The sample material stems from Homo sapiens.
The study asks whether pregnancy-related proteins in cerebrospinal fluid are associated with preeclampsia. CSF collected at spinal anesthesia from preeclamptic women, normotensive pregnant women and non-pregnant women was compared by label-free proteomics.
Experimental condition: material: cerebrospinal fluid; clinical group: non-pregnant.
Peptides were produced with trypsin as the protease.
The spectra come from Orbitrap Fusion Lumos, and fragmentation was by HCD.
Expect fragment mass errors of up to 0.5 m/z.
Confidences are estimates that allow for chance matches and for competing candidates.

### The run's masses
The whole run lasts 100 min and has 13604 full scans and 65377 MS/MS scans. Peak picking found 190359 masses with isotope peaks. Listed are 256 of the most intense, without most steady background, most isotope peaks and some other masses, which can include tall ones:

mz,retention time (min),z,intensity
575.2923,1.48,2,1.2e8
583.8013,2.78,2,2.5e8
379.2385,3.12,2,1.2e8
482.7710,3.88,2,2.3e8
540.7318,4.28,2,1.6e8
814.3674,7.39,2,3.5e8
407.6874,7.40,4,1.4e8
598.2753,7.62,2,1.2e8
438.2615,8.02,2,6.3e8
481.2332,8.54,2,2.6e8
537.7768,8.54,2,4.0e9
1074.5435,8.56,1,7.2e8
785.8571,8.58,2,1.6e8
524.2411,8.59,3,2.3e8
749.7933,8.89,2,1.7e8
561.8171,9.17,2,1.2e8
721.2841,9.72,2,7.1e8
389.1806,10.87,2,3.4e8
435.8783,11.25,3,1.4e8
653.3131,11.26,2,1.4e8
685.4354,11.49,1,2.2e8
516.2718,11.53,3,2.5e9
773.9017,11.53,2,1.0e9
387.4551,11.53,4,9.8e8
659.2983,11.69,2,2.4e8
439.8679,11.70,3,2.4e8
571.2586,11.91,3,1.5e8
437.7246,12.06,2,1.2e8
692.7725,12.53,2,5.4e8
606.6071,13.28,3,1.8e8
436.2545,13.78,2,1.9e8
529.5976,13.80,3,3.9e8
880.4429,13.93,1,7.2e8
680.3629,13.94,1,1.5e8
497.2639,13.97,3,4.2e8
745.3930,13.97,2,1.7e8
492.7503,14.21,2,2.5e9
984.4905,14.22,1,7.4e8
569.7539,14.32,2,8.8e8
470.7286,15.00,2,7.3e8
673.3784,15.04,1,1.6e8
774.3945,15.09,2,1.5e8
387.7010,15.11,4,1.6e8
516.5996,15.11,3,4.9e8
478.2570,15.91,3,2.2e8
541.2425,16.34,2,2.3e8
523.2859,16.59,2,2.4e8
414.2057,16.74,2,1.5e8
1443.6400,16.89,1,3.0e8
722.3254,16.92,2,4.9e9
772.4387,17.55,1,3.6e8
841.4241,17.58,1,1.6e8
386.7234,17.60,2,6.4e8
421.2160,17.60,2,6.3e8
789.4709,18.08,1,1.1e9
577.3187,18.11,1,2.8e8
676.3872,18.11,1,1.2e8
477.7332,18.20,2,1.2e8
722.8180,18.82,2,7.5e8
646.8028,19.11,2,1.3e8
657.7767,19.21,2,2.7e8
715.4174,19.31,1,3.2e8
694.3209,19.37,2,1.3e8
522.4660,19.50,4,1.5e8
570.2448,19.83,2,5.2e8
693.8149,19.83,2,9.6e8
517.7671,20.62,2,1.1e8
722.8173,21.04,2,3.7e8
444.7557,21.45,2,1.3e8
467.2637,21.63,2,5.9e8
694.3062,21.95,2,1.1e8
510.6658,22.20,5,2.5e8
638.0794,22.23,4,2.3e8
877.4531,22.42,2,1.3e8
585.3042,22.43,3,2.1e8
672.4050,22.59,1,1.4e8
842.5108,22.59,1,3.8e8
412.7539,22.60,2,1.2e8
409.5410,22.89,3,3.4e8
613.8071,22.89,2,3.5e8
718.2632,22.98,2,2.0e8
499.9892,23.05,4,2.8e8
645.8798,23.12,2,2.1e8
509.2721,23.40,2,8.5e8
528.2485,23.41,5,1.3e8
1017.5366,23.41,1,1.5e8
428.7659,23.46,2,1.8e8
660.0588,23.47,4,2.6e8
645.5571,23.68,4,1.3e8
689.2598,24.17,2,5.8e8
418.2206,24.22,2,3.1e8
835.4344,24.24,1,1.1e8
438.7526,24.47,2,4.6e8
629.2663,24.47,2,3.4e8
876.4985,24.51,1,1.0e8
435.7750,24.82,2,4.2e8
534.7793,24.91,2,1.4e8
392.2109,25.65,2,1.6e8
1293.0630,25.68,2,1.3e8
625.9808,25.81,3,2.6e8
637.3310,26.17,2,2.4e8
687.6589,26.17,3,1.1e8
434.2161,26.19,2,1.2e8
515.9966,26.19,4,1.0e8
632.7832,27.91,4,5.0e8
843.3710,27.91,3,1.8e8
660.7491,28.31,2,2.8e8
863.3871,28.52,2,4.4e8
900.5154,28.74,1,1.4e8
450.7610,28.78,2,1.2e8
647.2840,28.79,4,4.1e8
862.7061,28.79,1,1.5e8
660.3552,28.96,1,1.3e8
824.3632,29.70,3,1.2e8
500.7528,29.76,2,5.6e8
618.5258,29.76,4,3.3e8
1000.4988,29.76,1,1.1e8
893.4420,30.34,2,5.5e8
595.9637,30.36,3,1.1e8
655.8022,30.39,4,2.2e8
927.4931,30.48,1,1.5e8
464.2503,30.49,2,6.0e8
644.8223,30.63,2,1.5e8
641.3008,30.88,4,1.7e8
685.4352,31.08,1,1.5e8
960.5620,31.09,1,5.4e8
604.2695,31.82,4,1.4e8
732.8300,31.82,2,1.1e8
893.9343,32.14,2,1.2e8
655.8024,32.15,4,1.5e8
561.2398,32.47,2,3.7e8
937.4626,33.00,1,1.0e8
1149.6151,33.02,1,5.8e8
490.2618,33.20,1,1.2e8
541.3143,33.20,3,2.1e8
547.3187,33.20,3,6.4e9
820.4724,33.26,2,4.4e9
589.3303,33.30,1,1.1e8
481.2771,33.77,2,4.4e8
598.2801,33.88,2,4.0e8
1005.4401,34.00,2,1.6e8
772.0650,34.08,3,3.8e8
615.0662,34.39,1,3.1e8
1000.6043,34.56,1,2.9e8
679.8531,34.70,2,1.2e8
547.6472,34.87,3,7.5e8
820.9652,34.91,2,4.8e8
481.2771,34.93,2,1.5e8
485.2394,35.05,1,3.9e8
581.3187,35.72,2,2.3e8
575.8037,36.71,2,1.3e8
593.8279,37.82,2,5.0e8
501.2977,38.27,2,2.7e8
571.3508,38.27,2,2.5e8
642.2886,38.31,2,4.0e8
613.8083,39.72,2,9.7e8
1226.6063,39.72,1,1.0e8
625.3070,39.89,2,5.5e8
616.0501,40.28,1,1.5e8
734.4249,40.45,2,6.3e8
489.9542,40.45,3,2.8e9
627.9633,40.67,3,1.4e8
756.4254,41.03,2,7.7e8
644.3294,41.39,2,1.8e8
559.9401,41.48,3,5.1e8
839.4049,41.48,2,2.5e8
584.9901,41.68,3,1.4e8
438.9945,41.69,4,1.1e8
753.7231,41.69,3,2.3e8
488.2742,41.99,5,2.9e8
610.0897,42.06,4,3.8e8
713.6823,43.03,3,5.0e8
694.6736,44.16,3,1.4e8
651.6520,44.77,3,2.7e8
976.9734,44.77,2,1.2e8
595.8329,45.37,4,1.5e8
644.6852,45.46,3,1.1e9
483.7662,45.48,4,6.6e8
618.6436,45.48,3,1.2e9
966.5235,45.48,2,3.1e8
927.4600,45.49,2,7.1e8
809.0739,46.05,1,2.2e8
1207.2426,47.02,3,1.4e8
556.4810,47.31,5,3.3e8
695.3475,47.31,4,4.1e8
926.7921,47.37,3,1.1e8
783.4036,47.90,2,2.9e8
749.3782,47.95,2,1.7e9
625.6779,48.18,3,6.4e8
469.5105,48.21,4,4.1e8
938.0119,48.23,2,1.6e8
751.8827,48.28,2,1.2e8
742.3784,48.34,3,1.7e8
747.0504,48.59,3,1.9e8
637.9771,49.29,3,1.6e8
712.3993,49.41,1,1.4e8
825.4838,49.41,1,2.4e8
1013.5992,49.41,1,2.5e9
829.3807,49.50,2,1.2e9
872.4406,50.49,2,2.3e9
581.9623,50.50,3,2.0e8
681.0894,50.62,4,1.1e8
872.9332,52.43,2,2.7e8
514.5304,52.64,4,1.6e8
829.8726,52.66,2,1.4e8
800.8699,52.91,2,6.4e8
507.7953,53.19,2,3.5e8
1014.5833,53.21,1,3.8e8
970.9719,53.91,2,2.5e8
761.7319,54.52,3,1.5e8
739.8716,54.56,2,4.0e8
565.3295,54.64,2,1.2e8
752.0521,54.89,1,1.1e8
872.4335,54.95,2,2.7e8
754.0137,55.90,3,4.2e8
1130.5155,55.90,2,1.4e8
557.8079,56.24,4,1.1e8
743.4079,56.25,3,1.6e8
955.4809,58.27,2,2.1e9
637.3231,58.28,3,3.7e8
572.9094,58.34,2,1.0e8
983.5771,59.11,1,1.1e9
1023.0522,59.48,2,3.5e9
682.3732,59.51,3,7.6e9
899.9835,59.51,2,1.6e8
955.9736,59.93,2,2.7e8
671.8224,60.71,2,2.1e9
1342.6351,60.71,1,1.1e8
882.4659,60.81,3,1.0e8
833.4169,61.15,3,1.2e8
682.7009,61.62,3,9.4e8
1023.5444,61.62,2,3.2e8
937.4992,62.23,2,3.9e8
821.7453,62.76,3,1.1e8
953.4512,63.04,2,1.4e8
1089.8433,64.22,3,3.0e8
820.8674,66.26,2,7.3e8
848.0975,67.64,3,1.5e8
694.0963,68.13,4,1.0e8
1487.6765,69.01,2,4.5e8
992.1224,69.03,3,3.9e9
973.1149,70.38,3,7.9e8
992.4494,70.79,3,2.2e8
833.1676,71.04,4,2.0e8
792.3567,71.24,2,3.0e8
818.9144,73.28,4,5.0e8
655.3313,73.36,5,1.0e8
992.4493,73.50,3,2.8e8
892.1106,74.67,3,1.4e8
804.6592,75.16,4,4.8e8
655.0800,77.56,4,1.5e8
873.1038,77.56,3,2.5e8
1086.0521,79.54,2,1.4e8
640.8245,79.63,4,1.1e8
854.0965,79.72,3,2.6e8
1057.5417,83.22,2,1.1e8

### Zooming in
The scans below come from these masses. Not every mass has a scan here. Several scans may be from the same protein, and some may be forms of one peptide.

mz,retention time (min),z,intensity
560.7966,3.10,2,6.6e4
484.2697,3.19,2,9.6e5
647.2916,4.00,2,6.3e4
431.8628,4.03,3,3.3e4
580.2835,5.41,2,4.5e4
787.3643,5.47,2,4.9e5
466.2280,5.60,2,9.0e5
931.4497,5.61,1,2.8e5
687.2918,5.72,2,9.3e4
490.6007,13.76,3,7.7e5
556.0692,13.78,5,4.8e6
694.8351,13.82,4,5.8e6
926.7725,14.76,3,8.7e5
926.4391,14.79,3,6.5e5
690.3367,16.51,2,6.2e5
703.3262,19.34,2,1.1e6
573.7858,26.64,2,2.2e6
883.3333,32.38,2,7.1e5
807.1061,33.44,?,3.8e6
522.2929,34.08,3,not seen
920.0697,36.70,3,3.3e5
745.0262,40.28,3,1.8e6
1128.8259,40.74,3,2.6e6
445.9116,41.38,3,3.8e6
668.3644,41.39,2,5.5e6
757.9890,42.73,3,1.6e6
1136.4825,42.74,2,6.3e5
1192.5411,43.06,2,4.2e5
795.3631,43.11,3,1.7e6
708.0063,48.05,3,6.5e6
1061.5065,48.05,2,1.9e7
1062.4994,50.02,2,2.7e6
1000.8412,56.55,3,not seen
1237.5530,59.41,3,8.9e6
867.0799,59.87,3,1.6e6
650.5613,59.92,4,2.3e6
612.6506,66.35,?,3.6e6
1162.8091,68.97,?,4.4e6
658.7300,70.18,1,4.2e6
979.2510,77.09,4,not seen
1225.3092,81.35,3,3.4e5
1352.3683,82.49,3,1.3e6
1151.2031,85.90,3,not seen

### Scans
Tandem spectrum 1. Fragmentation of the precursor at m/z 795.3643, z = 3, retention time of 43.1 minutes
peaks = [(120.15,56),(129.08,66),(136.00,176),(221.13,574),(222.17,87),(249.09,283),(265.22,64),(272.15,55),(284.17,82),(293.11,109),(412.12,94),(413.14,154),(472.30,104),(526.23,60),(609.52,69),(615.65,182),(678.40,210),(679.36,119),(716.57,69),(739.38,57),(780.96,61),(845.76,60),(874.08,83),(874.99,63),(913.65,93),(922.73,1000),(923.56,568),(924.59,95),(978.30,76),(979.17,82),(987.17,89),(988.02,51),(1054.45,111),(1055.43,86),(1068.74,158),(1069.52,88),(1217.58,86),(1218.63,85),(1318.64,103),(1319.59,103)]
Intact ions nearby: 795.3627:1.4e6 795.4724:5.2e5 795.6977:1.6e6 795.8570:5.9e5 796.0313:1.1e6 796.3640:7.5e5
Ranked matches: no peptide assigned

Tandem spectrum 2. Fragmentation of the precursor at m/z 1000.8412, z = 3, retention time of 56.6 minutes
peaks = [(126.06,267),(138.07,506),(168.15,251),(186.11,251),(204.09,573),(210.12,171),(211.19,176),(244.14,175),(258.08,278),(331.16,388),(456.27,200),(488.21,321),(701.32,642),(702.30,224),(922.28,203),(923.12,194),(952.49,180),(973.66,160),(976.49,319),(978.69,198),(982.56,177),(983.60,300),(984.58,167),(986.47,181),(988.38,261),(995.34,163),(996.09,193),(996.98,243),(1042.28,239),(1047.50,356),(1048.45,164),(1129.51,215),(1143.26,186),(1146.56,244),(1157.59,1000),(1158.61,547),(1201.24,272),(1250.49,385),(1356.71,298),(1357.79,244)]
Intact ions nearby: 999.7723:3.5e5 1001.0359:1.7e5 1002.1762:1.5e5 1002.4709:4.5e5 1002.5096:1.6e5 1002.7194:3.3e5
Ranked matches:
1) RSENVDSAEAVLKSELNIQNAVNENQK via the M+1 peak, probability 75%
2) none of these, probability 25%
Protein: Contactin-associated protein-like 4 (CNTNAP4, Q9C0A0), if the peptide is right
Ions assigned:
138.07 y2^2+
244.14 b2
258.08 y2-17
701.32 b6
702.30 b6 iso1
922.28 b17^2+
978.69 b18^2+
988.38 b9
1157.59 y10

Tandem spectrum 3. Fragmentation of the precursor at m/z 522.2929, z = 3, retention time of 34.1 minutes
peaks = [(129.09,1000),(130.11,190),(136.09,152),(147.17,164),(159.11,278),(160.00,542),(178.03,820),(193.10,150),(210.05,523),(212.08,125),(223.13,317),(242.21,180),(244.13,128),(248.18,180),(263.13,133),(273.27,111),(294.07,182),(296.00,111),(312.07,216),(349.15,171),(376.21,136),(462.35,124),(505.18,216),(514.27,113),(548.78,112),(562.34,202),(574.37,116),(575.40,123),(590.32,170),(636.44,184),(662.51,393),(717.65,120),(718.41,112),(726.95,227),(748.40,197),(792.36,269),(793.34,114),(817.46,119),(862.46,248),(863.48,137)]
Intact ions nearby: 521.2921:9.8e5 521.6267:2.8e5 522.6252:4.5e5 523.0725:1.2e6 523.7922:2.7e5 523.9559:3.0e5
Ranked matches:
1) LKGYQINWWKTK, probability 99%
Protein: Neural cell adhesion molecule L1-like protein (CHL1, O00533)
Ions assigned:
129.09 y1-18
136.09 immonium Y
147.17 y1
159.11 immonium W
242.21 b2
248.18 y2
376.21 y3
462.35 b4
562.34 y4
590.32 b5
662.51 y10^2+
748.40 y5
817.46 b7
862.46 y6
863.48 y6 iso1

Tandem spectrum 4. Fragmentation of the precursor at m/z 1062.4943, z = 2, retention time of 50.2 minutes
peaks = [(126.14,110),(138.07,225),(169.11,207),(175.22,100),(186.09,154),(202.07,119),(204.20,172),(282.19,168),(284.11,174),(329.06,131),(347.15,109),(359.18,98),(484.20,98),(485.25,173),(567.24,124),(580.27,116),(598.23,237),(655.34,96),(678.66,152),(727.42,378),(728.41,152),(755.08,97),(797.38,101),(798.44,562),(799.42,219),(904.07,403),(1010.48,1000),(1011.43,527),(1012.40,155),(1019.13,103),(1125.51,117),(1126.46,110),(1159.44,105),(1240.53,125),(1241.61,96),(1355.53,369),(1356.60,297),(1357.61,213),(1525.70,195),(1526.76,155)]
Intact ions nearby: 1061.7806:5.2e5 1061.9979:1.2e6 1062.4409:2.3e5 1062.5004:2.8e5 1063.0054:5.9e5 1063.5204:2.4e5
Ranked matches:
1) NSDPALGLDDDPDAPAAQ(deam)LAR via the M+1 peak, probability 85%
2) none of these, probability 15%
Protein: ProSAAS (PCSK1N, Q9UHG2)
Ions assigned:
175.22 y1
202.07 b2
359.18 y3
485.25 b5
580.27 b6-18
598.23 b6
655.34 b7
727.42 y7
728.41 y7 iso1
798.44 y8
799.42 y8 iso1
904.07 y18^2+
1010.48 y10
1011.43 y10 iso1
1125.51 y11
1240.53 y12
1241.61 y12 iso1
1355.53 y13
1356.60 y13 iso1
1525.70 y15
1526.76 y15 iso1

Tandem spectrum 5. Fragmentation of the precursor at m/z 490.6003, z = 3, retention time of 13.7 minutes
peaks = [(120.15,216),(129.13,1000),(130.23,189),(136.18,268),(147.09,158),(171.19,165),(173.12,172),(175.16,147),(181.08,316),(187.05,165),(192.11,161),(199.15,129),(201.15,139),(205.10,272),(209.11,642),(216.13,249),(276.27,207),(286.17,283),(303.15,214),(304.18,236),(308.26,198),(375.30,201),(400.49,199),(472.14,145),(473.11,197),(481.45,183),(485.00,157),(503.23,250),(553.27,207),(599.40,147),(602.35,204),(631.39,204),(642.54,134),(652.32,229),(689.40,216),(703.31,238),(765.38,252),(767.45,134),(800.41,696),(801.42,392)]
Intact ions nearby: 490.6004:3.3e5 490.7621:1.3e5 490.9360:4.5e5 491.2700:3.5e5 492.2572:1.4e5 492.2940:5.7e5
Ranked matches:
1) AHVSFKPTVAQ(deam)QR, probability 70%
2) AHVSFKPTVAQQ(deam)R, probability 25%
Positional isomers that this scan does not fully resolve.
Protein: Inter-alpha-trypsin inhibitor heavy chain H2 (ITIH2, P19823)
Ions assigned (best match):
120.15 immonium F
175.16 y1
181.08 a2
209.11 b2
286.17 y2-17
303.15 y2
308.26 b3
375.30 b7-18^2+
503.23 y4
602.35 y5
631.39 y11^2+
652.32 b6-18
703.31 y6
767.45 b7
800.41 y7
801.42 y7 iso1

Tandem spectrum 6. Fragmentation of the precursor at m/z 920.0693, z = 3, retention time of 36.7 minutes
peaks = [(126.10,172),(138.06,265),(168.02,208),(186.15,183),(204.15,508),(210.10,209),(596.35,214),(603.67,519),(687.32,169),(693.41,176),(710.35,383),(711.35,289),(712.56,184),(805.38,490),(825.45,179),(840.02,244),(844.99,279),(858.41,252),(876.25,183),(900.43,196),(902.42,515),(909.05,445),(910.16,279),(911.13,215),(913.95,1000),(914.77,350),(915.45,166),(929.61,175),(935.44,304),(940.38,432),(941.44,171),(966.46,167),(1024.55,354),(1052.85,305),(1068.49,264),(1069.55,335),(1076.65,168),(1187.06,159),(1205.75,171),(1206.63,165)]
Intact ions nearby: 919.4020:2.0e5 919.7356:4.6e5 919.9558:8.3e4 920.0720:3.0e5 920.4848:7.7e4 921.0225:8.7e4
Ranked matches:
1) DAPPASSSC(cam)LC(cam)QDGEDAGSLEPQ(deam)LPR, probability 25%
2) none of these, probability 75%
Protein: Zinc finger protein 469 (ZNF469, Q96JG9), if the peptide is right
Ions assigned:
913.95 parent-18^3+
940.38 y8
941.44 y8 iso1
1068.49 y10

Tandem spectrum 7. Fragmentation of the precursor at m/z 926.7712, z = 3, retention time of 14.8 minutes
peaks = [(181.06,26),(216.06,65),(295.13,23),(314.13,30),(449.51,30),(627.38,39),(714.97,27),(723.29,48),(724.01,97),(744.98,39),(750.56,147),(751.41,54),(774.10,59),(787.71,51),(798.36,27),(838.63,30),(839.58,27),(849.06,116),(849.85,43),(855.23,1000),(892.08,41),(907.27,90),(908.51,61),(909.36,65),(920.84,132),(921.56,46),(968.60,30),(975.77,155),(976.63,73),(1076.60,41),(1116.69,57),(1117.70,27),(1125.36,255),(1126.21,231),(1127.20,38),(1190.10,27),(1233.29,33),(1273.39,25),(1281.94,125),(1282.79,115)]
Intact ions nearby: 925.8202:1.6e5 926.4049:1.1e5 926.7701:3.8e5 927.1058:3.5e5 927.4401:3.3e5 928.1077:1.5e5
Ranked matches:
1) SQPSQPSDHHETPPAAPDRN(deam)PQNIR via the M+1 peak, probability 75%
2) SQPSQ(deam)PSDHHETPPAAPDRNPQNIR via the M+1 peak, probability 10%
Protein: Neural cell adhesion molecule L1-like protein (CHL1, O00533)
Ions assigned (best match):
216.06 b2
295.13 b3-18
314.13 y5^2+
627.38 y5
724.01 y13^2+
855.23 y23^3+
907.27 y16^2+
920.84 parent-18^3+
975.77 y17^2+
1125.36 y20^2+
1233.29 y22^2+
1281.94 y23^2+

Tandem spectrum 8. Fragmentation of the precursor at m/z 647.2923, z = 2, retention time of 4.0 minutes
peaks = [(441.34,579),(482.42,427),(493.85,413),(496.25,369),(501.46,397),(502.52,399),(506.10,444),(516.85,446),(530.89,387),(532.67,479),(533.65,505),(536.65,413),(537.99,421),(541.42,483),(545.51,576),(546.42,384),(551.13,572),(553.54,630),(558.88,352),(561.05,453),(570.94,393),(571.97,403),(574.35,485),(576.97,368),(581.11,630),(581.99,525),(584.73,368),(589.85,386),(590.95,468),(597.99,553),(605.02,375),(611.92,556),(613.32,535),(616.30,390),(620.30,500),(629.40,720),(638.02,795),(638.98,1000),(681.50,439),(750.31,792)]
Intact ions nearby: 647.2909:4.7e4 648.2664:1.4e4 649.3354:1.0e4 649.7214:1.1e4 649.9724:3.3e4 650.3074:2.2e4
Ranked matches:
1) MGNGALHGDHQ(deam)R, probability 95%
Protein: Complement C1q tumor necrosis factor-related protein 3 (C1QTNF3, Q9BXJ4)
Ions assigned:
441.34 y3
613.32 y5
750.31 y6

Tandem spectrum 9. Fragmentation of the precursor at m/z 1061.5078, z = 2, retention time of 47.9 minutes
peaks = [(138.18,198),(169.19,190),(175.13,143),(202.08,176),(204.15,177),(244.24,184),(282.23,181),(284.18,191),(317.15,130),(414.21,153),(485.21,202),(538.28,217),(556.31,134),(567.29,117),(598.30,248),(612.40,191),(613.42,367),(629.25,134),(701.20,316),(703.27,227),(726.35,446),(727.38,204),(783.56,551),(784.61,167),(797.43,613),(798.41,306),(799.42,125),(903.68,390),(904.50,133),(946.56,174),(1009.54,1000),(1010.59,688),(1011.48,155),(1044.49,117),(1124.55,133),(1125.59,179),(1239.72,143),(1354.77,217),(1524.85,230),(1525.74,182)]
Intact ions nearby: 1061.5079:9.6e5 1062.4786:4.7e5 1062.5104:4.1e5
Ranked matches:
1) NSDPALGLDDDPDAPAAQLAR, probability 99%
Protein: ProSAAS (PCSK1N, Q9UHG2)
Ions assigned:
175.13 y1
202.08 b2
317.15 b3
414.21 b4
485.21 b5
598.30 b6
612.40 y6-17
629.25 y6
726.35 y7
727.38 y7 iso1
797.43 y8
798.41 y8 iso1
903.68 y18^2+
1009.54 y10
1010.59 y10 iso1
1124.55 y11
1239.72 y12
1354.77 y13
1524.85 y15
1525.74 y15 iso1

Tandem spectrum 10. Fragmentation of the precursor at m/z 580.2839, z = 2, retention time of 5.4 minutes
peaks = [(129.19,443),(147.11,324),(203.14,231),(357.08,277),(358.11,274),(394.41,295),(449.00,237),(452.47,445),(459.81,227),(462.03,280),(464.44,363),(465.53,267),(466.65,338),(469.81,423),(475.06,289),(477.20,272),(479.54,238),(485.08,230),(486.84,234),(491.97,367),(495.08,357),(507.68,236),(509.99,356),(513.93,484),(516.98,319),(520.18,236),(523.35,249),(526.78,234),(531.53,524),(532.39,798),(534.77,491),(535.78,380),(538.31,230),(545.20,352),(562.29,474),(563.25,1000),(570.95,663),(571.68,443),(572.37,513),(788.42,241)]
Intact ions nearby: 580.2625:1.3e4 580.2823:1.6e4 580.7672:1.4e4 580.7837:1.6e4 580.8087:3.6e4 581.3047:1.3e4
Ranked matches: no confident match

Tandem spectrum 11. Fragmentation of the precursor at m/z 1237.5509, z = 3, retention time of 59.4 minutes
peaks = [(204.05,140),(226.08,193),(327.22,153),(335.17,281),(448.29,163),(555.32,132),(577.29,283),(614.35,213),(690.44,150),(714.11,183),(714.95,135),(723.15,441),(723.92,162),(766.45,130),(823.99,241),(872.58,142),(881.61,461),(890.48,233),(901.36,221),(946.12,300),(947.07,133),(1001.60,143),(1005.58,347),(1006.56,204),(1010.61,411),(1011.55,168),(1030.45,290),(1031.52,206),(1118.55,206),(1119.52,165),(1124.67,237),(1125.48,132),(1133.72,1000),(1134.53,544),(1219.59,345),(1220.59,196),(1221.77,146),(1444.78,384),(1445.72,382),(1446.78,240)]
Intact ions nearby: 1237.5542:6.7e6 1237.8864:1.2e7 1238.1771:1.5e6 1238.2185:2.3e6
Ranked matches:
1) RKEAEGTEEGGEEEDDEEMDPQTIDSLIELSTK via the M+1 peak, probability 90%
Protein: Neurosecretory protein VGF (VGF, O15240)
Ions assigned:
335.17 y3
448.29 y4
577.29 y5
614.35 b5
690.44 y6
723.15 y13^2+
766.45 b14^2+
823.99 b15^2+
872.58 y8-18 or b16-18^2+
881.61 b16^2+
890.48 y8
901.36 b8
946.12 b17^2+
1001.60 b18-18^2+ or b27-18^3+
1005.58 y9
1006.56 y9 iso1
1010.61 b18^2+
1030.45 b9
1031.52 b9 iso1
1118.55 y10
1119.52 y10 iso1
1124.67 b20-18^2+
1133.72 b20^2+
1219.59 y11
1220.59 y11 iso1
1444.78 y13
1445.72 y13 iso1

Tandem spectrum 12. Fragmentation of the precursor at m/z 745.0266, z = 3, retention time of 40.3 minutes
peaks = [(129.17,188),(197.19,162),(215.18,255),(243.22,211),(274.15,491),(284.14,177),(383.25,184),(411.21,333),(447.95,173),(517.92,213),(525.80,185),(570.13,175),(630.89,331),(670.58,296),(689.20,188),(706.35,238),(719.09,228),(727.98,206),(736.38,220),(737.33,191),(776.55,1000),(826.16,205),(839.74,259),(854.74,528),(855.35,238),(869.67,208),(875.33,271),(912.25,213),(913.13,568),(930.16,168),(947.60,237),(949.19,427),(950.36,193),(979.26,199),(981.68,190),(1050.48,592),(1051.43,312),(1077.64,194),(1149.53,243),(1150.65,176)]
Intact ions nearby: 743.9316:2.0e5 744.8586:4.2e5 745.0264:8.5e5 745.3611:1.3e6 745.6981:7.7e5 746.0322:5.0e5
Ranked matches:
1) ELNQAGQETLVTGWGYHSSR, probability 90%
Protein: Vitamin K-dependent protein C (PROC, P04070)
Ions assigned:
215.18 a2
243.22 b2
525.80 y9^2+
706.35 y6
839.74 y15^2+
875.33 y16^2+ or y7-17
930.16 y17-18^2+
1050.48 y9
1051.43 y9 iso1
1149.53 y10
1150.65 y10 iso1

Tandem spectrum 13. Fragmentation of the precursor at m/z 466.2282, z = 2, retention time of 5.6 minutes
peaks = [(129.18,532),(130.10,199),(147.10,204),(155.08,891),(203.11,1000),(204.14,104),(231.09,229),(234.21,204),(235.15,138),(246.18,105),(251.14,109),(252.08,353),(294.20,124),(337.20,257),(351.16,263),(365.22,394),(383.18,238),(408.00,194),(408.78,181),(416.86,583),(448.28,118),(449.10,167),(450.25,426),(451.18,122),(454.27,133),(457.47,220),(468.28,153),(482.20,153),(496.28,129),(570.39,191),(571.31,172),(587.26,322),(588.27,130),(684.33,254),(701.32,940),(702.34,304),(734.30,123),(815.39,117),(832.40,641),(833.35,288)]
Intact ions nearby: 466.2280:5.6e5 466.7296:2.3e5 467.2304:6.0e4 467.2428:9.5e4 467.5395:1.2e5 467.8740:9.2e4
Ranked matches:
1) VMNHICSK, probability 99%
Protein: Afamin (AFM, P43652)
Ions assigned:
129.18 y1-18
147.10 y1
203.11 a2
231.09 b2
234.21 y2
294.20 y5^2+
337.20 y3
351.16 y6^2+
416.86 y7^2+
450.25 y4
451.18 y4 iso1
454.27 a4
457.47 parent-18^2+
482.20 b4
587.26 y5
588.27 y5 iso1
684.33 y6-17
701.32 y6
702.34 y6 iso1
815.39 y7-17
832.40 y7
833.35 y7 iso1

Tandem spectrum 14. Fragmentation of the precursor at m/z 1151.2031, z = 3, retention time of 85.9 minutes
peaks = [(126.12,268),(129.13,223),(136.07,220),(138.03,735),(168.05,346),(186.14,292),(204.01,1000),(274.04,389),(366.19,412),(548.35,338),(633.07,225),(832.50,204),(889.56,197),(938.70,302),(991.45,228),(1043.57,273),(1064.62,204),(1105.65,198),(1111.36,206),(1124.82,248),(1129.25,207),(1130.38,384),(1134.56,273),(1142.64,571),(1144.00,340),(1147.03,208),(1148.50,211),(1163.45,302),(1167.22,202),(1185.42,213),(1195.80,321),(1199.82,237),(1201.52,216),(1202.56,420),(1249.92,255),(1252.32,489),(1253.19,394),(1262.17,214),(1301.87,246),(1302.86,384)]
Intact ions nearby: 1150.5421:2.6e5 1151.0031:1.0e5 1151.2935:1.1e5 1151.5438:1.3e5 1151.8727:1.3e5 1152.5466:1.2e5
Ranked matches:
1) DGENYATVVGYSAFLHCEFFASPEAVVSWQK, probability 90%
Protein: Neural cell adhesion molecule L1-like protein (CHL1, O00533)
Ions assigned:
129.13 y1-18
136.07 immonium Y
138.03 y2^2+
274.04 a3
548.35 y4
832.50 b8-18
1043.57 y9
1130.38 y10
1201.52 y11
1252.32 y22^2+
1301.87 y23^2+

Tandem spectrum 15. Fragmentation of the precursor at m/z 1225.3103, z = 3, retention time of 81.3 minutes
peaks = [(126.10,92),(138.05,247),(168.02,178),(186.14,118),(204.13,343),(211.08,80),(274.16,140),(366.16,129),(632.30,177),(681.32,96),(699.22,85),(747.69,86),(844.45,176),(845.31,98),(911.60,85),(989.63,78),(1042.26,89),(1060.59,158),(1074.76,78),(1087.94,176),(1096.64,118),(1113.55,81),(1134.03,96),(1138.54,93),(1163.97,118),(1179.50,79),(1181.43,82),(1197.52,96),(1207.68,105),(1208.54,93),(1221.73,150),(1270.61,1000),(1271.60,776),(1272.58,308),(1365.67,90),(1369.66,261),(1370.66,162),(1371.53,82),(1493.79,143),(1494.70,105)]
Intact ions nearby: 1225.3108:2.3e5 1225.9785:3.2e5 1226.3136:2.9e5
Ranked matches:
1) STTDNDIALLHLAQPATLSQTIVPICLPDSGLAER, probability 90%
Protein: Vitamin K-dependent protein C (PROC, P04070)
Ions assigned:
632.30 y6
747.69 b14^2+
844.45 y8
845.31 y8 iso1
1060.59 y10
1096.64 b21^2+
1270.61 y12
1271.60 y12 iso1
1365.67 b13
1369.66 y13
1370.66 y13 iso1
1493.79 b14
1494.70 b14 iso1

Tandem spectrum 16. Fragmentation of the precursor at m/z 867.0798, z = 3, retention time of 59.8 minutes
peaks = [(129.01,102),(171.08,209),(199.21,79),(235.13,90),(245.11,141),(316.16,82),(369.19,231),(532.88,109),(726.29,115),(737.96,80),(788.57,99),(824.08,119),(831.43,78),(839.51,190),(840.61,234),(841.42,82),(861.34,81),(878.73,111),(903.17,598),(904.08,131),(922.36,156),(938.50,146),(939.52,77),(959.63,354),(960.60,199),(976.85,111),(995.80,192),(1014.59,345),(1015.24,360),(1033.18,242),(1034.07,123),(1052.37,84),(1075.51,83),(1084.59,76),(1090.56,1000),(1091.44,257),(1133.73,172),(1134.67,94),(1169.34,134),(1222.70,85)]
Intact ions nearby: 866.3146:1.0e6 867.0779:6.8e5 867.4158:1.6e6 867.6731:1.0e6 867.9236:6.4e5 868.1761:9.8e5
Ranked matches:
1) C(cam)TASN(deam)FLGTATHDFHVIVEEPPR, probability 90%
Protein: Neural cell adhesion molecule L1-like protein (CHL1, O00533)
Ions assigned:
369.19 y3
726.29 y6
737.96 y12^2+
788.57 y13^2+
824.08 y14^2+
831.43 b15^2+
839.51 y7
861.34 parent-18^3+
903.17 y16^2+
938.50 y8
939.52 y8 iso1
959.63 y17^2+
1033.18 y18^2+
1075.51 y9
1090.56 y19^2+
1222.70 y10

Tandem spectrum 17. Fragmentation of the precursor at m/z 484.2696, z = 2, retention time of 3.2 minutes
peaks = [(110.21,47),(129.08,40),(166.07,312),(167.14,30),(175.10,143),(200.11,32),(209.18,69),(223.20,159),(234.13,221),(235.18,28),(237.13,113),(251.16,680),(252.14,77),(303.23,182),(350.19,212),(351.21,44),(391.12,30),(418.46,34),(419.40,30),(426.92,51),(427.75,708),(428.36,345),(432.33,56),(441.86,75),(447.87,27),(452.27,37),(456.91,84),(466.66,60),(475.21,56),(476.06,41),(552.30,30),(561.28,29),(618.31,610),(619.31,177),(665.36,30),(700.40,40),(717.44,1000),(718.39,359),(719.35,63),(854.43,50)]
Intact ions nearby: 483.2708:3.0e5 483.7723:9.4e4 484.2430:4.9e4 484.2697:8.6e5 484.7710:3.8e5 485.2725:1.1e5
Ranked matches:
1) IHVGEEKR, probability 99%
Protein: Seizure 6-like protein (SEZ6L, Q9BYH1)
Ions assigned:
110.21 immonium H
175.10 y1
223.20 a2
234.13 b2-17
251.16 b2
303.23 y2
350.19 b3
351.21 b3 iso1
427.75 y7^2+
432.33 y3
475.21 parent-18^2+
561.28 y4
618.31 y5
619.31 y5 iso1
665.36 b6
700.40 y6-17
717.44 y6
718.39 y6 iso1
854.43 y7

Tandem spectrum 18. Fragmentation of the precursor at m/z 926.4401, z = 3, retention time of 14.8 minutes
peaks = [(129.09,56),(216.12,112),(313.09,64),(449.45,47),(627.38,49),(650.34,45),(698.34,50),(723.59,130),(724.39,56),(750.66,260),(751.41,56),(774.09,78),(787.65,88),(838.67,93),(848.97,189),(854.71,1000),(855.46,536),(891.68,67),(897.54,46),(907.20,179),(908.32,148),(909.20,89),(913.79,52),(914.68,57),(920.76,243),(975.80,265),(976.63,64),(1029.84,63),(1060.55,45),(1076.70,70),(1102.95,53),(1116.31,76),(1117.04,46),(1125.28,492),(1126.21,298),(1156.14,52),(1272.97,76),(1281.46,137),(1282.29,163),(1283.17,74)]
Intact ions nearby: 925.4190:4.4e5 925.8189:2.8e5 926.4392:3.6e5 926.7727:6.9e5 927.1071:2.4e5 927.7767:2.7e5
Ranked matches:
1) SQPSQ(deam)PSDHHETPPAAPDRNPQNIR, probability 40%
2) SQPSQPSDHHETPPAAPDRNPQNIR via the M+1 peak, probability 35%
3) none of these, probability 25%
Deamidation and a 13C precursor both add about 1 Da.
Protein: Neural cell adhesion molecule L1-like protein (CHL1, O00533), if the peptide is right
Ions assigned (best match):
216.12 b2
313.09 b3
449.45 y7^2+
627.38 y5
723.59 y13^2+
750.66 y20^3+
774.09 y14^2+
787.65 y21-18^3+
838.67 y15^2+
848.97 y23-18^3+
854.71 y23^3+
897.54 y7
907.20 y16^2+
920.76 parent-18^3+
975.80 y17^2+
1076.70 y19^2+
1125.28 y20^2+
1281.46 y23^2+

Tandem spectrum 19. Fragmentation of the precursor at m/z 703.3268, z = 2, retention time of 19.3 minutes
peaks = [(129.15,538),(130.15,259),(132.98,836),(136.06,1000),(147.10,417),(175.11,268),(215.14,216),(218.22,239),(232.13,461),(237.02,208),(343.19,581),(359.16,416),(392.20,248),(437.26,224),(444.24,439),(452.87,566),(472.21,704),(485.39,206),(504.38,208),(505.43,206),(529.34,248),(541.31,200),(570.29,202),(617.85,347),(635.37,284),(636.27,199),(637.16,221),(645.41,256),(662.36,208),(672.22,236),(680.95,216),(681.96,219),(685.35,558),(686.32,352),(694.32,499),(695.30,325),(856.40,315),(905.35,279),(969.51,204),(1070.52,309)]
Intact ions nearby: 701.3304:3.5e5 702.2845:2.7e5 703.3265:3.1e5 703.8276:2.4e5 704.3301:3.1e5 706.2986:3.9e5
Ranked matches:
1) GDYTLNNVHACAK, probability 99%
Protein: Complement component C8 beta chain (C8B, P07358)
Ions assigned:
129.15 y1-18
136.06 immonium Y
147.10 y1
218.22 y2
392.20 y4
437.26 b4
485.39 y9^2+
529.34 y5
694.32 parent-18^2+
856.40 y8
969.51 y9
1070.52 y10

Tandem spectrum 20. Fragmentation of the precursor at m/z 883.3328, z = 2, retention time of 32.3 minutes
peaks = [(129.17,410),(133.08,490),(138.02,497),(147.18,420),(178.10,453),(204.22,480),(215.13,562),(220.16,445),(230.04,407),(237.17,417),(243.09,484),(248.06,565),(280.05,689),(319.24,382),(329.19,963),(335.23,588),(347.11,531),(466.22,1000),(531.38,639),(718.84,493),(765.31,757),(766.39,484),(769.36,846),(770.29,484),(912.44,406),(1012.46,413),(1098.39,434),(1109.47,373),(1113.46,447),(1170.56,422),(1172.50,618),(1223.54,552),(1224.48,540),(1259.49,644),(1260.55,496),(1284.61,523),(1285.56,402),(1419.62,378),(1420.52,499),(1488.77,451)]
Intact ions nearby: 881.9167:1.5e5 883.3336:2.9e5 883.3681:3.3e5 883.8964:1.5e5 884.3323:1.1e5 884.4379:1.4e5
Ranked matches:
1) C(cam)SVC(cam)SC(cam)QN(deam)GFVMC(cam)R, probability 85%
2) C(cam)SVC(cam)SC(cam)Q(deam)NGFVMC(cam)R, probability 15%
Positional isomers that this scan does not fully resolve.
Protein: Protein kinase C-binding protein NELL2 (NELL2, Q99435)
Ions assigned (best match):
133.08 a1
220.16 a2
230.04 b2-18
248.06 b2
319.24 a3
329.19 b3-18
335.23 y2
347.11 b3
466.22 y3
769.36 y6
770.29 y6 iso1
1012.46 y8
1172.50 y9
1259.49 y10
1260.55 y10 iso1
1419.62 y11

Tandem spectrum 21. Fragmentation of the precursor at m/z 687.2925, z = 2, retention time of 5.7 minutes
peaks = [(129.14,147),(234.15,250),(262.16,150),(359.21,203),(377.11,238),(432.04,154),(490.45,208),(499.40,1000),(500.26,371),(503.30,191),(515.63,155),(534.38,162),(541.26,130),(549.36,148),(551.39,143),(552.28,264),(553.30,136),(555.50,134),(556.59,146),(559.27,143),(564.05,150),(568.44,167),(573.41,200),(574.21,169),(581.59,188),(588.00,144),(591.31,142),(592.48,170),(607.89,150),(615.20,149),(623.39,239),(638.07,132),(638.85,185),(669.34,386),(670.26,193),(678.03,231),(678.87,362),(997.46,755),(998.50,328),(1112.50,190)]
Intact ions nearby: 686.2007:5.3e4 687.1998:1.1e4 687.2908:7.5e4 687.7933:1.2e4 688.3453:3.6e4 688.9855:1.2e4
Ranked matches:
1) C(cam)TDPGEVDHSTR, probability 75%
2) none of these, probability 25%
Protein: Seizure 6-like protein (SEZ6L, Q9BYH1), if the peptide is right
Ions assigned:
234.15 a2
262.16 b2
359.21 b3-18
377.11 b3
499.40 y9^2+
503.30 a5
615.20 y5
997.46 y9
998.50 y9 iso1
1112.50 y10

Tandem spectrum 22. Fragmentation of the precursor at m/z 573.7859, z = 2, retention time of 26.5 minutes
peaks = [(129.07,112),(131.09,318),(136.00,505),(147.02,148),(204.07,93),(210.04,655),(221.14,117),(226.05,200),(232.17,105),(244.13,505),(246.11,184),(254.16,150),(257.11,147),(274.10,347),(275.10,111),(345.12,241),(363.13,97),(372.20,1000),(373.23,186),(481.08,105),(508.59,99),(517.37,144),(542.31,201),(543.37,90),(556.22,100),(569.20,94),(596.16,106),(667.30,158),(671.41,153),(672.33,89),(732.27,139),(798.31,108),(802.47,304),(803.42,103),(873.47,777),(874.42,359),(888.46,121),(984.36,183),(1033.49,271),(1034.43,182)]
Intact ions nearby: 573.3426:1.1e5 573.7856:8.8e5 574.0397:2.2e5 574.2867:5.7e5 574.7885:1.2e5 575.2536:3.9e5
Ranked matches:
1) IC(cam)AMEGLPQK, probability 99%
Protein: Afamin (AFM, P43652)
Ions assigned:
129.07 y1-18
147.02 y1
246.11 a2
257.11 y2-18
274.10 b2
345.12 b3
372.20 y3
373.23 y3 iso1
517.37 y9^2+
542.31 y5
543.37 y5 iso1
671.41 y6
802.47 y7
803.42 y7 iso1
873.47 y8
874.42 y8 iso1
1033.49 y9
1034.43 y9 iso1

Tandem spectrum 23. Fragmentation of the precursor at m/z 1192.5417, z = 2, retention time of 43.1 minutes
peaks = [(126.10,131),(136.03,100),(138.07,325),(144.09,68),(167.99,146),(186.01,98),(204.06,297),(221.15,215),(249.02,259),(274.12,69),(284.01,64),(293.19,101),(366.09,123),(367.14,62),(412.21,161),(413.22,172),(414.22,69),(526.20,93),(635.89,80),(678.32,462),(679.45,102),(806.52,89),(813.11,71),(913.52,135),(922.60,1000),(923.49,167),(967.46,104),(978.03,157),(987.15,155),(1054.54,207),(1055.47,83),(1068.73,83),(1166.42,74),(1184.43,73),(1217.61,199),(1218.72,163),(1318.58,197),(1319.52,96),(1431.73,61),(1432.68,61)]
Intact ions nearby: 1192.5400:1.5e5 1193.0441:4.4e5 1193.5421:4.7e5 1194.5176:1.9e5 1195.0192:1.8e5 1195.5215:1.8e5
Ranked matches: no reliable match

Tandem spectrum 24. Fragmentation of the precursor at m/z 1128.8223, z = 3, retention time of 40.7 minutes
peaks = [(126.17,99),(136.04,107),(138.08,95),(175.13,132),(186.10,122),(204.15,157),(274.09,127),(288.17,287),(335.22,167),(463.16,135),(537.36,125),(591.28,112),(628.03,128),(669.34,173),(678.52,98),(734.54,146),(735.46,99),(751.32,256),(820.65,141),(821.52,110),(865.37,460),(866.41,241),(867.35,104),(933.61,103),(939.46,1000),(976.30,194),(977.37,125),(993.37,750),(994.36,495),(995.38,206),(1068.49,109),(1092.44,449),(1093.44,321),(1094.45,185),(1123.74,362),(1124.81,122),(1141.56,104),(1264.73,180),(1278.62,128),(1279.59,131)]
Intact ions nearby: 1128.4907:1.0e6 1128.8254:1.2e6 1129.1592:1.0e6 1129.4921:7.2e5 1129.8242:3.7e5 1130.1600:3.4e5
Ranked matches:
1) LSSQC(cam)LHQNGETLYNSGDTWVQNC(cam)QQC(cam)R via the M+1 peak, probability 70%
2) LSSQC(cam)LHQN(deam)GETLYNSGDTWVQNC(cam)QQC(cam)R, probability 5%
3) none of these, probability 25%
Protein: Protein kinase C-binding protein NELL2 (NELL2, Q99435), if the peptide is right
Ions assigned (best match):
136.04 immonium Y
175.13 y1
288.17 b3
335.22 y2
463.16 y3
591.28 y4
628.03 b11^2+
678.52 b12^2+
751.32 y5
865.37 y6
866.41 y6 iso1
976.30 y7-17
977.37 y7-17 iso1
993.37 y7
994.36 y7 iso1
1068.49 b9
1092.44 y8
1093.44 y8 iso1
1278.62 y9
1279.59 y21^2+

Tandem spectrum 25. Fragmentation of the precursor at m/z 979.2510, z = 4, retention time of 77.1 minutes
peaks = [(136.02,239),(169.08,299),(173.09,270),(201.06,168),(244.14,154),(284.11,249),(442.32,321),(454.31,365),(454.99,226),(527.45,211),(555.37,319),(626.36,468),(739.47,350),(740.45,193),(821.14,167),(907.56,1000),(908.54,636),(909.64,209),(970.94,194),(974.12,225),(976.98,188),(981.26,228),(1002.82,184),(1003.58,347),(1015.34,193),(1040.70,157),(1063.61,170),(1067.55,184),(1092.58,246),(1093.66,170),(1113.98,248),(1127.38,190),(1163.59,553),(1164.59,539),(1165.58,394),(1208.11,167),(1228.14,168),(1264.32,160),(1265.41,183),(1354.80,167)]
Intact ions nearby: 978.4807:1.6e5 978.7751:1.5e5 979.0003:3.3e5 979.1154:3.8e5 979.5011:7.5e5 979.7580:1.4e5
Ranked matches:
1) TVGSEVQDSHSTSYPSLLSHLTSMYLNAPALALPVAR via the M+1 peak, probability 55%
2) TVGSEVQ(deam)DSHSTSYPSLLSHLTSMYLNAPALALPVAR, probability 25%
3) none of these, probability 20%
Protein: Alpha-mannosidase 2x (MAN2A2, P49641), if the peptide is right
Ions assigned (best match):
136.02 immonium Y
173.09 a2 or y3^2+
201.06 b2
442.32 y4
454.31 y9^2+
555.37 y5
626.36 y6
739.47 y7
740.45 y7 iso1
907.56 y9
908.54 y9 iso1
1002.82 b28^3+
1092.58 y11
1093.66 y11 iso1
1127.38 b11
1264.32 b24-18^2+
1354.80 b25^2+

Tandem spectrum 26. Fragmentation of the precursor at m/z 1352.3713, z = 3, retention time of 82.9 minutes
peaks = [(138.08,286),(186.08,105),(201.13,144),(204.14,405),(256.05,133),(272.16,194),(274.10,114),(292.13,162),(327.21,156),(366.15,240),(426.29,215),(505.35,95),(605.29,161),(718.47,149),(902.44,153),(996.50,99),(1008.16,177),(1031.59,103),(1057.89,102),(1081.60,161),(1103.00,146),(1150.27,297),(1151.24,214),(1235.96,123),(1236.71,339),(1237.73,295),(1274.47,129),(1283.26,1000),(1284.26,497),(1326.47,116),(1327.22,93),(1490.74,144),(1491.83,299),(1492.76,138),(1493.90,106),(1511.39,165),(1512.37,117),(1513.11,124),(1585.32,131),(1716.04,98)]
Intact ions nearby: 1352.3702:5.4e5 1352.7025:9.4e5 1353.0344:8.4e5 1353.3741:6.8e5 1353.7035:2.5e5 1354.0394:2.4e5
Ranked matches:
1) ALAAVLLQALDRPASPPAPSGSQQGPEEEAAEALLTETVR via the M+1 peak, probability 30%
2) ALAAVLLQ(deam)ALDRPASPPAPSGSQQGPEEEAAEALLTETVR, probability 20%
3) ALAAVLLQALDRPASPPAPSGSQQ(deam)GPEEEAAEALLTETVR, probability 15%
4) ALAAVLLQALDRPASPPAPSGSQ(deam)QGPEEEAAEALLTETVR, probability 15%
5) none of these, probability 20%
Protein: Neurosecretory protein VGF (VGF, O15240), if the peptide is right
Ions assigned (best match):
138.08 y2^2+
256.05 b3
274.10 y2
327.21 b4
426.29 b5
605.29 y5
718.47 y6
902.44 y8
1031.59 y9
1057.89 y20^2+
1150.27 y22^2+
1235.96 b12
1326.47 y26^2+
1490.74 b15

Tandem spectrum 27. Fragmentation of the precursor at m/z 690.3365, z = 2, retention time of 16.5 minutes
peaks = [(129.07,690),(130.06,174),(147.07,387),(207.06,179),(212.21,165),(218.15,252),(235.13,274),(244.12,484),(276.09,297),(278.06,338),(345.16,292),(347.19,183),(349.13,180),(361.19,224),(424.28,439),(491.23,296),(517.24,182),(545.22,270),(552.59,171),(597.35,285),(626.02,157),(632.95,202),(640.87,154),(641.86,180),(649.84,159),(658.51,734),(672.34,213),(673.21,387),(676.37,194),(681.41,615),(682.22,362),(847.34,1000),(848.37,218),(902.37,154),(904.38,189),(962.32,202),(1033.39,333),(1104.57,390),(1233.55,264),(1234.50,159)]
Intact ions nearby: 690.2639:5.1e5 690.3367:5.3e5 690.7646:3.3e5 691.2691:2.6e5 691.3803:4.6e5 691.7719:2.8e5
Ranked matches:
1) KM(ox)TVTDQVNCPK, probability 99%
Protein: Apolipoprotein D (APOD, P05090)
Ions assigned:
129.07 y1-18
147.07 y1
244.12 y2
276.09 b2
345.16 y6^2+
347.19 y3
349.13 a3
517.24 b9^2+
681.41 parent-18^2+
902.37 b8-17
904.38 y8
1033.39 b9
1104.57 y10
1233.55 b11

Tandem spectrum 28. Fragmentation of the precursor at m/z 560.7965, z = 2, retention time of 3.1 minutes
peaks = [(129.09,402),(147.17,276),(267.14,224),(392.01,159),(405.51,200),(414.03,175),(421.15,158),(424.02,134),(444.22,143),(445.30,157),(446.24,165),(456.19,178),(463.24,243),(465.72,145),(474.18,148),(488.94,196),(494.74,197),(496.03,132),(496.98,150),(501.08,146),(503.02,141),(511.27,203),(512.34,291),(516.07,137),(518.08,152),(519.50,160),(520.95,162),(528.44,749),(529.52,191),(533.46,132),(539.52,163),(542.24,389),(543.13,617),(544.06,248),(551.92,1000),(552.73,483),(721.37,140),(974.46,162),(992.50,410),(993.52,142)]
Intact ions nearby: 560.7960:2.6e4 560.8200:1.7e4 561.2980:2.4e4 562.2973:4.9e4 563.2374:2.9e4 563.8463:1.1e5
Ranked matches:
1) KGTLTEGGTQ(deam)K, probability 45%
2) none of these, probability 55%
Protein: Coagulation factor V (F5, P12259), if the peptide is right
Ions assigned:
129.09 y1-18
147.17 y1
474.18 y5-17
496.98 y10^2+
551.92 parent-18^2+
721.37 y7
974.46 b10
992.50 y10
993.52 y10 iso1

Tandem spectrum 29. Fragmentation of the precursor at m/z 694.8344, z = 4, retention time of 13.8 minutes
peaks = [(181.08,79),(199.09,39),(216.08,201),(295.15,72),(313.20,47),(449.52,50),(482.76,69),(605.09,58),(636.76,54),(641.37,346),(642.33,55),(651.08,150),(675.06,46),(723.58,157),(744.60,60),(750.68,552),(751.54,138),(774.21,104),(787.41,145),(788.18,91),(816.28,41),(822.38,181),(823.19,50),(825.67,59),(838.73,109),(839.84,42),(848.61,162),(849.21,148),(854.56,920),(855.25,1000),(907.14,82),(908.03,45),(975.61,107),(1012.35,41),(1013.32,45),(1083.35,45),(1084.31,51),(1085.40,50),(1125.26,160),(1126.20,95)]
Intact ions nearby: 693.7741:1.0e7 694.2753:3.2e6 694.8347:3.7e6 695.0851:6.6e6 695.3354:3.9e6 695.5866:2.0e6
Ranked matches:
1) SQPSQPSDHHETPPAAPDRNPQNIR, probability 90%
Protein: Neural cell adhesion molecule L1-like protein (CHL1, O00533)
Ions assigned:
199.09 b2-17
216.08 b2
295.15 b3-18
313.20 b3
449.52 y7^2+
605.09 y16^3+
651.08 y17^3+
675.06 y12^2+
723.58 y13^2+
750.68 y20^3+
774.21 y14^2+
822.38 y22^3+
838.73 y15^2+
848.61 y23-18^3+
854.56 y23^3+
907.14 y16^2+
975.61 y17^2+
1012.35 y8
1083.35 b10-18
1084.31 b10-17
1125.26 y20^2+

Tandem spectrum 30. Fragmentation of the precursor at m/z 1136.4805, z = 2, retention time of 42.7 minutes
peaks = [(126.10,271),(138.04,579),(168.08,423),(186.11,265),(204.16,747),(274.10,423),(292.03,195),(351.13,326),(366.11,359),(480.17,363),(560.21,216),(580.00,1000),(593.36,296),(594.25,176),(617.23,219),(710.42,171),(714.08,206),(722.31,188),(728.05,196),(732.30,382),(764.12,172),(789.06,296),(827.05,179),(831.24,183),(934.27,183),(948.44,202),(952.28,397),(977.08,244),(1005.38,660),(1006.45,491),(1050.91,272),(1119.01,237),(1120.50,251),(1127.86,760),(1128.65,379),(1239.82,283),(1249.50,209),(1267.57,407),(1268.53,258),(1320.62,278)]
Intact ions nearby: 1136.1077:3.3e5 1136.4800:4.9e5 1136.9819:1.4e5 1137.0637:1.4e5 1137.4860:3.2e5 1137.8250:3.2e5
Ranked matches:
1) ATFGCHDGYSLDGPEEIECTK, probability 99%
Protein: Beta-2-glycoprotein 1 (APOH, P02749)
Ions assigned:
292.03 a3
351.13 y3
480.17 y4 or b5
593.36 y5
617.23 b6
722.31 y6
732.30 b7
934.27 b9-18
948.44 y8
952.28 b9
977.08 y18^2+
1005.38 y9
1006.45 y9 iso1
1050.91 y19^2+
1120.50 y10
1127.86 parent-18^2+
1249.50 b12-18
1267.57 b12
1268.53 b12 iso1
1320.62 y12

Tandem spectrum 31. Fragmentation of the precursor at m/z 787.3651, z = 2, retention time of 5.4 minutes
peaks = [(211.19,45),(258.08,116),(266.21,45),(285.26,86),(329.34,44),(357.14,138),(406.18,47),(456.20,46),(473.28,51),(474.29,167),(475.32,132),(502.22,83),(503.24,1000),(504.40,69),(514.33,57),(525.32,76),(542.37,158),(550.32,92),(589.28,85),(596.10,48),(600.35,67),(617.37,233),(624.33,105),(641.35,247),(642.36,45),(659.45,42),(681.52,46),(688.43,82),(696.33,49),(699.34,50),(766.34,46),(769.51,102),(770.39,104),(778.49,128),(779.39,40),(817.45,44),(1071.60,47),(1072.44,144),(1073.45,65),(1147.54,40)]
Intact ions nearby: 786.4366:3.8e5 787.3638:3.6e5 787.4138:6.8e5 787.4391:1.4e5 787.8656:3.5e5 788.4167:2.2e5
Ranked matches:
1) ARAEAQ(deam)EAEDQQAR, probability 60%
2) none of these, probability 40%
Protein: ProSAAS (PCSK1N, Q9UHG2), if the peptide is right
Ions assigned:
211.19 b2-17
357.14 y3-17
502.22 y4
617.37 y5
778.49 parent-18^2+
817.45 y7
1072.44 b10
1073.45 b10 iso1

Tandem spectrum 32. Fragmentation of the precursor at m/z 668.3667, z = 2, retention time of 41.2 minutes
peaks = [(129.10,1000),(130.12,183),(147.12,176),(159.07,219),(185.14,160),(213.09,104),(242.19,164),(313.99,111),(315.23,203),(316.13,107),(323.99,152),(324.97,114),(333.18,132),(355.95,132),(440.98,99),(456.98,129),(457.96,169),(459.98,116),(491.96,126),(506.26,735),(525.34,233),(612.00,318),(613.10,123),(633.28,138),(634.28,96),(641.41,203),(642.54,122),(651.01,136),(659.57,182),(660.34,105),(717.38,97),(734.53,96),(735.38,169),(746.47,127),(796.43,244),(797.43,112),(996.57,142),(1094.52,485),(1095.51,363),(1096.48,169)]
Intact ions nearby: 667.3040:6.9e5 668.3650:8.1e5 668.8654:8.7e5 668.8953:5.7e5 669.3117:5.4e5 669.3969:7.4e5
Against scan 3, this peptide measures about 229.14 Da lighter. Recurring here: that scan's b2 and y1. Shifted by that mass: that scan's y4 to 333.18 (y2 here), y6 to 633.28 (y4 here).
Ranked matches:
1) LKGYQINWWK, probability 99%
Protein: Neural cell adhesion molecule L1-like protein (CHL1, O00533)
Ions assigned:
129.10 y1-18
147.12 y1
159.07 immonium W
242.19 b2
315.23 y2-18
333.18 y2
612.00 y9^2+
633.28 y4
659.57 parent-18^2+
746.47 y5
1094.52 y8
1095.51 y8 iso1

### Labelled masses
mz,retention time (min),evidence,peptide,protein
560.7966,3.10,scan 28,KGTLTEGGTQ(deam)K (only a guess),"F5, if the peptide is right"
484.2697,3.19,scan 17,IHVGEEKR,SEZ6L
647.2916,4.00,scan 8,MGNGALHGDHQ(deam)R,C1QTNF3
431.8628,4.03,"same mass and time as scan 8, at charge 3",MGNGALHGDHQ(deam)R,C1QTNF3
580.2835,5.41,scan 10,not assigned,-
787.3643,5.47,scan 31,ARAEAQ(deam)EAEDQQAR (uncertain),"PCSK1N, if the peptide is right"
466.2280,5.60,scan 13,VMNHICSK,AFM
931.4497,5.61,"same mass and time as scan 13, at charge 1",VMNHICSK,AFM
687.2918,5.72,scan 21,C(cam)TDPGEVDHSTR (uncertain),"SEZ6L, if the peptide is right"
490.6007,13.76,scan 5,AHVSFKPTVAQ(deam)QR (site uncertain),ITIH2
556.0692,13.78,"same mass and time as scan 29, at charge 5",SQPSQPSDHHETPPAAPDRNPQNIR,CHL1
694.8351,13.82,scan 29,SQPSQPSDHHETPPAAPDRNPQNIR,CHL1
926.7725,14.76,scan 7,SQPSQPSDHHETPPAAPDRN(deam)PQNIR via the M+1 peak (uncertain),CHL1
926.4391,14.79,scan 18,SQPSQ(deam)PSDHHETPPAAPDRNPQNIR (only a guess),"CHL1, if the peptide is right"
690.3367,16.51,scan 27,KM(ox)TVTDQVNCPK,APOD
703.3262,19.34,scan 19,GDYTLNNVHACAK,C8B
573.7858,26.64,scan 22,IC(cam)AMEGLPQK,AFM
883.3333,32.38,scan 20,C(cam)SVC(cam)SC(cam)QN(deam)GFVMC(cam)R (site uncertain),NELL2
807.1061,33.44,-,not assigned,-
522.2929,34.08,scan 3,LKGYQINWWKTK,CHL1
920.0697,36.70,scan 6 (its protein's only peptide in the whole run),DAPPASSSC(cam)LC(cam)QDGEDAGSLEPQ(deam)LPR (only a guess),"ZNF469, if the peptide is right (rests on one peptide)"
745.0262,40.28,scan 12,ELNQAGQETLVTGWGYHSSR,PROC
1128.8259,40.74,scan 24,LSSQC(cam)LHQNGETLYNSGDTWVQNC(cam)QQC(cam)R via the M+1 peak (uncertain),"NELL2, if the peptide is right"
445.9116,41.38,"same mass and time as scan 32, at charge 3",LKGYQINWWK,CHL1
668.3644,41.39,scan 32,LKGYQINWWK,CHL1
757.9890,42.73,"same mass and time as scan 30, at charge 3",ATFGCHDGYSLDGPEEIECTK,APOH
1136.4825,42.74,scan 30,ATFGCHDGYSLDGPEEIECTK,APOH
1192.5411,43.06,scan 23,not assigned,-
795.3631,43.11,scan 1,not assigned,-
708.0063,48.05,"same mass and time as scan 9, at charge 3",NSDPALGLDDDPDAPAAQLAR,PCSK1N
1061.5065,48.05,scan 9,NSDPALGLDDDPDAPAAQLAR,PCSK1N
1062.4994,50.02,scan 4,NSDPALGLDDDPDAPAAQ(deam)LAR via the M+1 peak,PCSK1N
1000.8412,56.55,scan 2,RSENVDSAEAVLKSELNIQNAVNENQK via the M+1 peak (uncertain),"CNTNAP4, if the peptide is right"
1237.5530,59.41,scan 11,RKEAEGTEEGGEEEDDEEMDPQTIDSLIELSTK via the M+1 peak,VGF
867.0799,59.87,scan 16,C(cam)TASN(deam)FLGTATHDFHVIVEEPPR,CHL1
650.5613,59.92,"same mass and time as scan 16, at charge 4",C(cam)TASN(deam)FLGTATHDFHVIVEEPPR,CHL1
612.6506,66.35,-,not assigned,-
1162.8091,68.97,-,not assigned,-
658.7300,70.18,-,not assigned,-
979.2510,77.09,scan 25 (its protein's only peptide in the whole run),TVGSEVQDSHSTSYPSLLSHLTSMYLNAPALALPVAR via the M+1 peak (uncertain),"MAN2A2, if the peptide is right (rests on one peptide)"
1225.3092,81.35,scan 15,STTDNDIALLHLAQPATLSQTIVPICLPDSGLAER,PROC
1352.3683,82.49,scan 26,ALAAVLLQALDRPASPPAPSGSQQGPEEEAAEALLTETVR via the M+1 peak (only a guess),"VGF, if the peptide is right"
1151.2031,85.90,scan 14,DGENYATVVGYSAFLHCEFFASPEAVVSWQK,CHL1

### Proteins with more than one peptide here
- Scans 3, 7, 14, 16, 29 and 32: 5 peptides of Neural cell adhesion molecule L1-like protein (CHL1, O00533). These scans cover residues 310-332, 429-459, 695-719 and 842-853 of its 1208 residues. Scan 18 may belong here too.
- Scans 12 and 15: 2 peptides of Vitamin K-dependent protein C (PROC, P04070). These scans cover residues 294-348 of its 461 residues.
- Scans 13 and 22: 2 peptides of Afamin (AFM, P43652). These scans cover residues 98-107 and 284-291 of its 599 residues.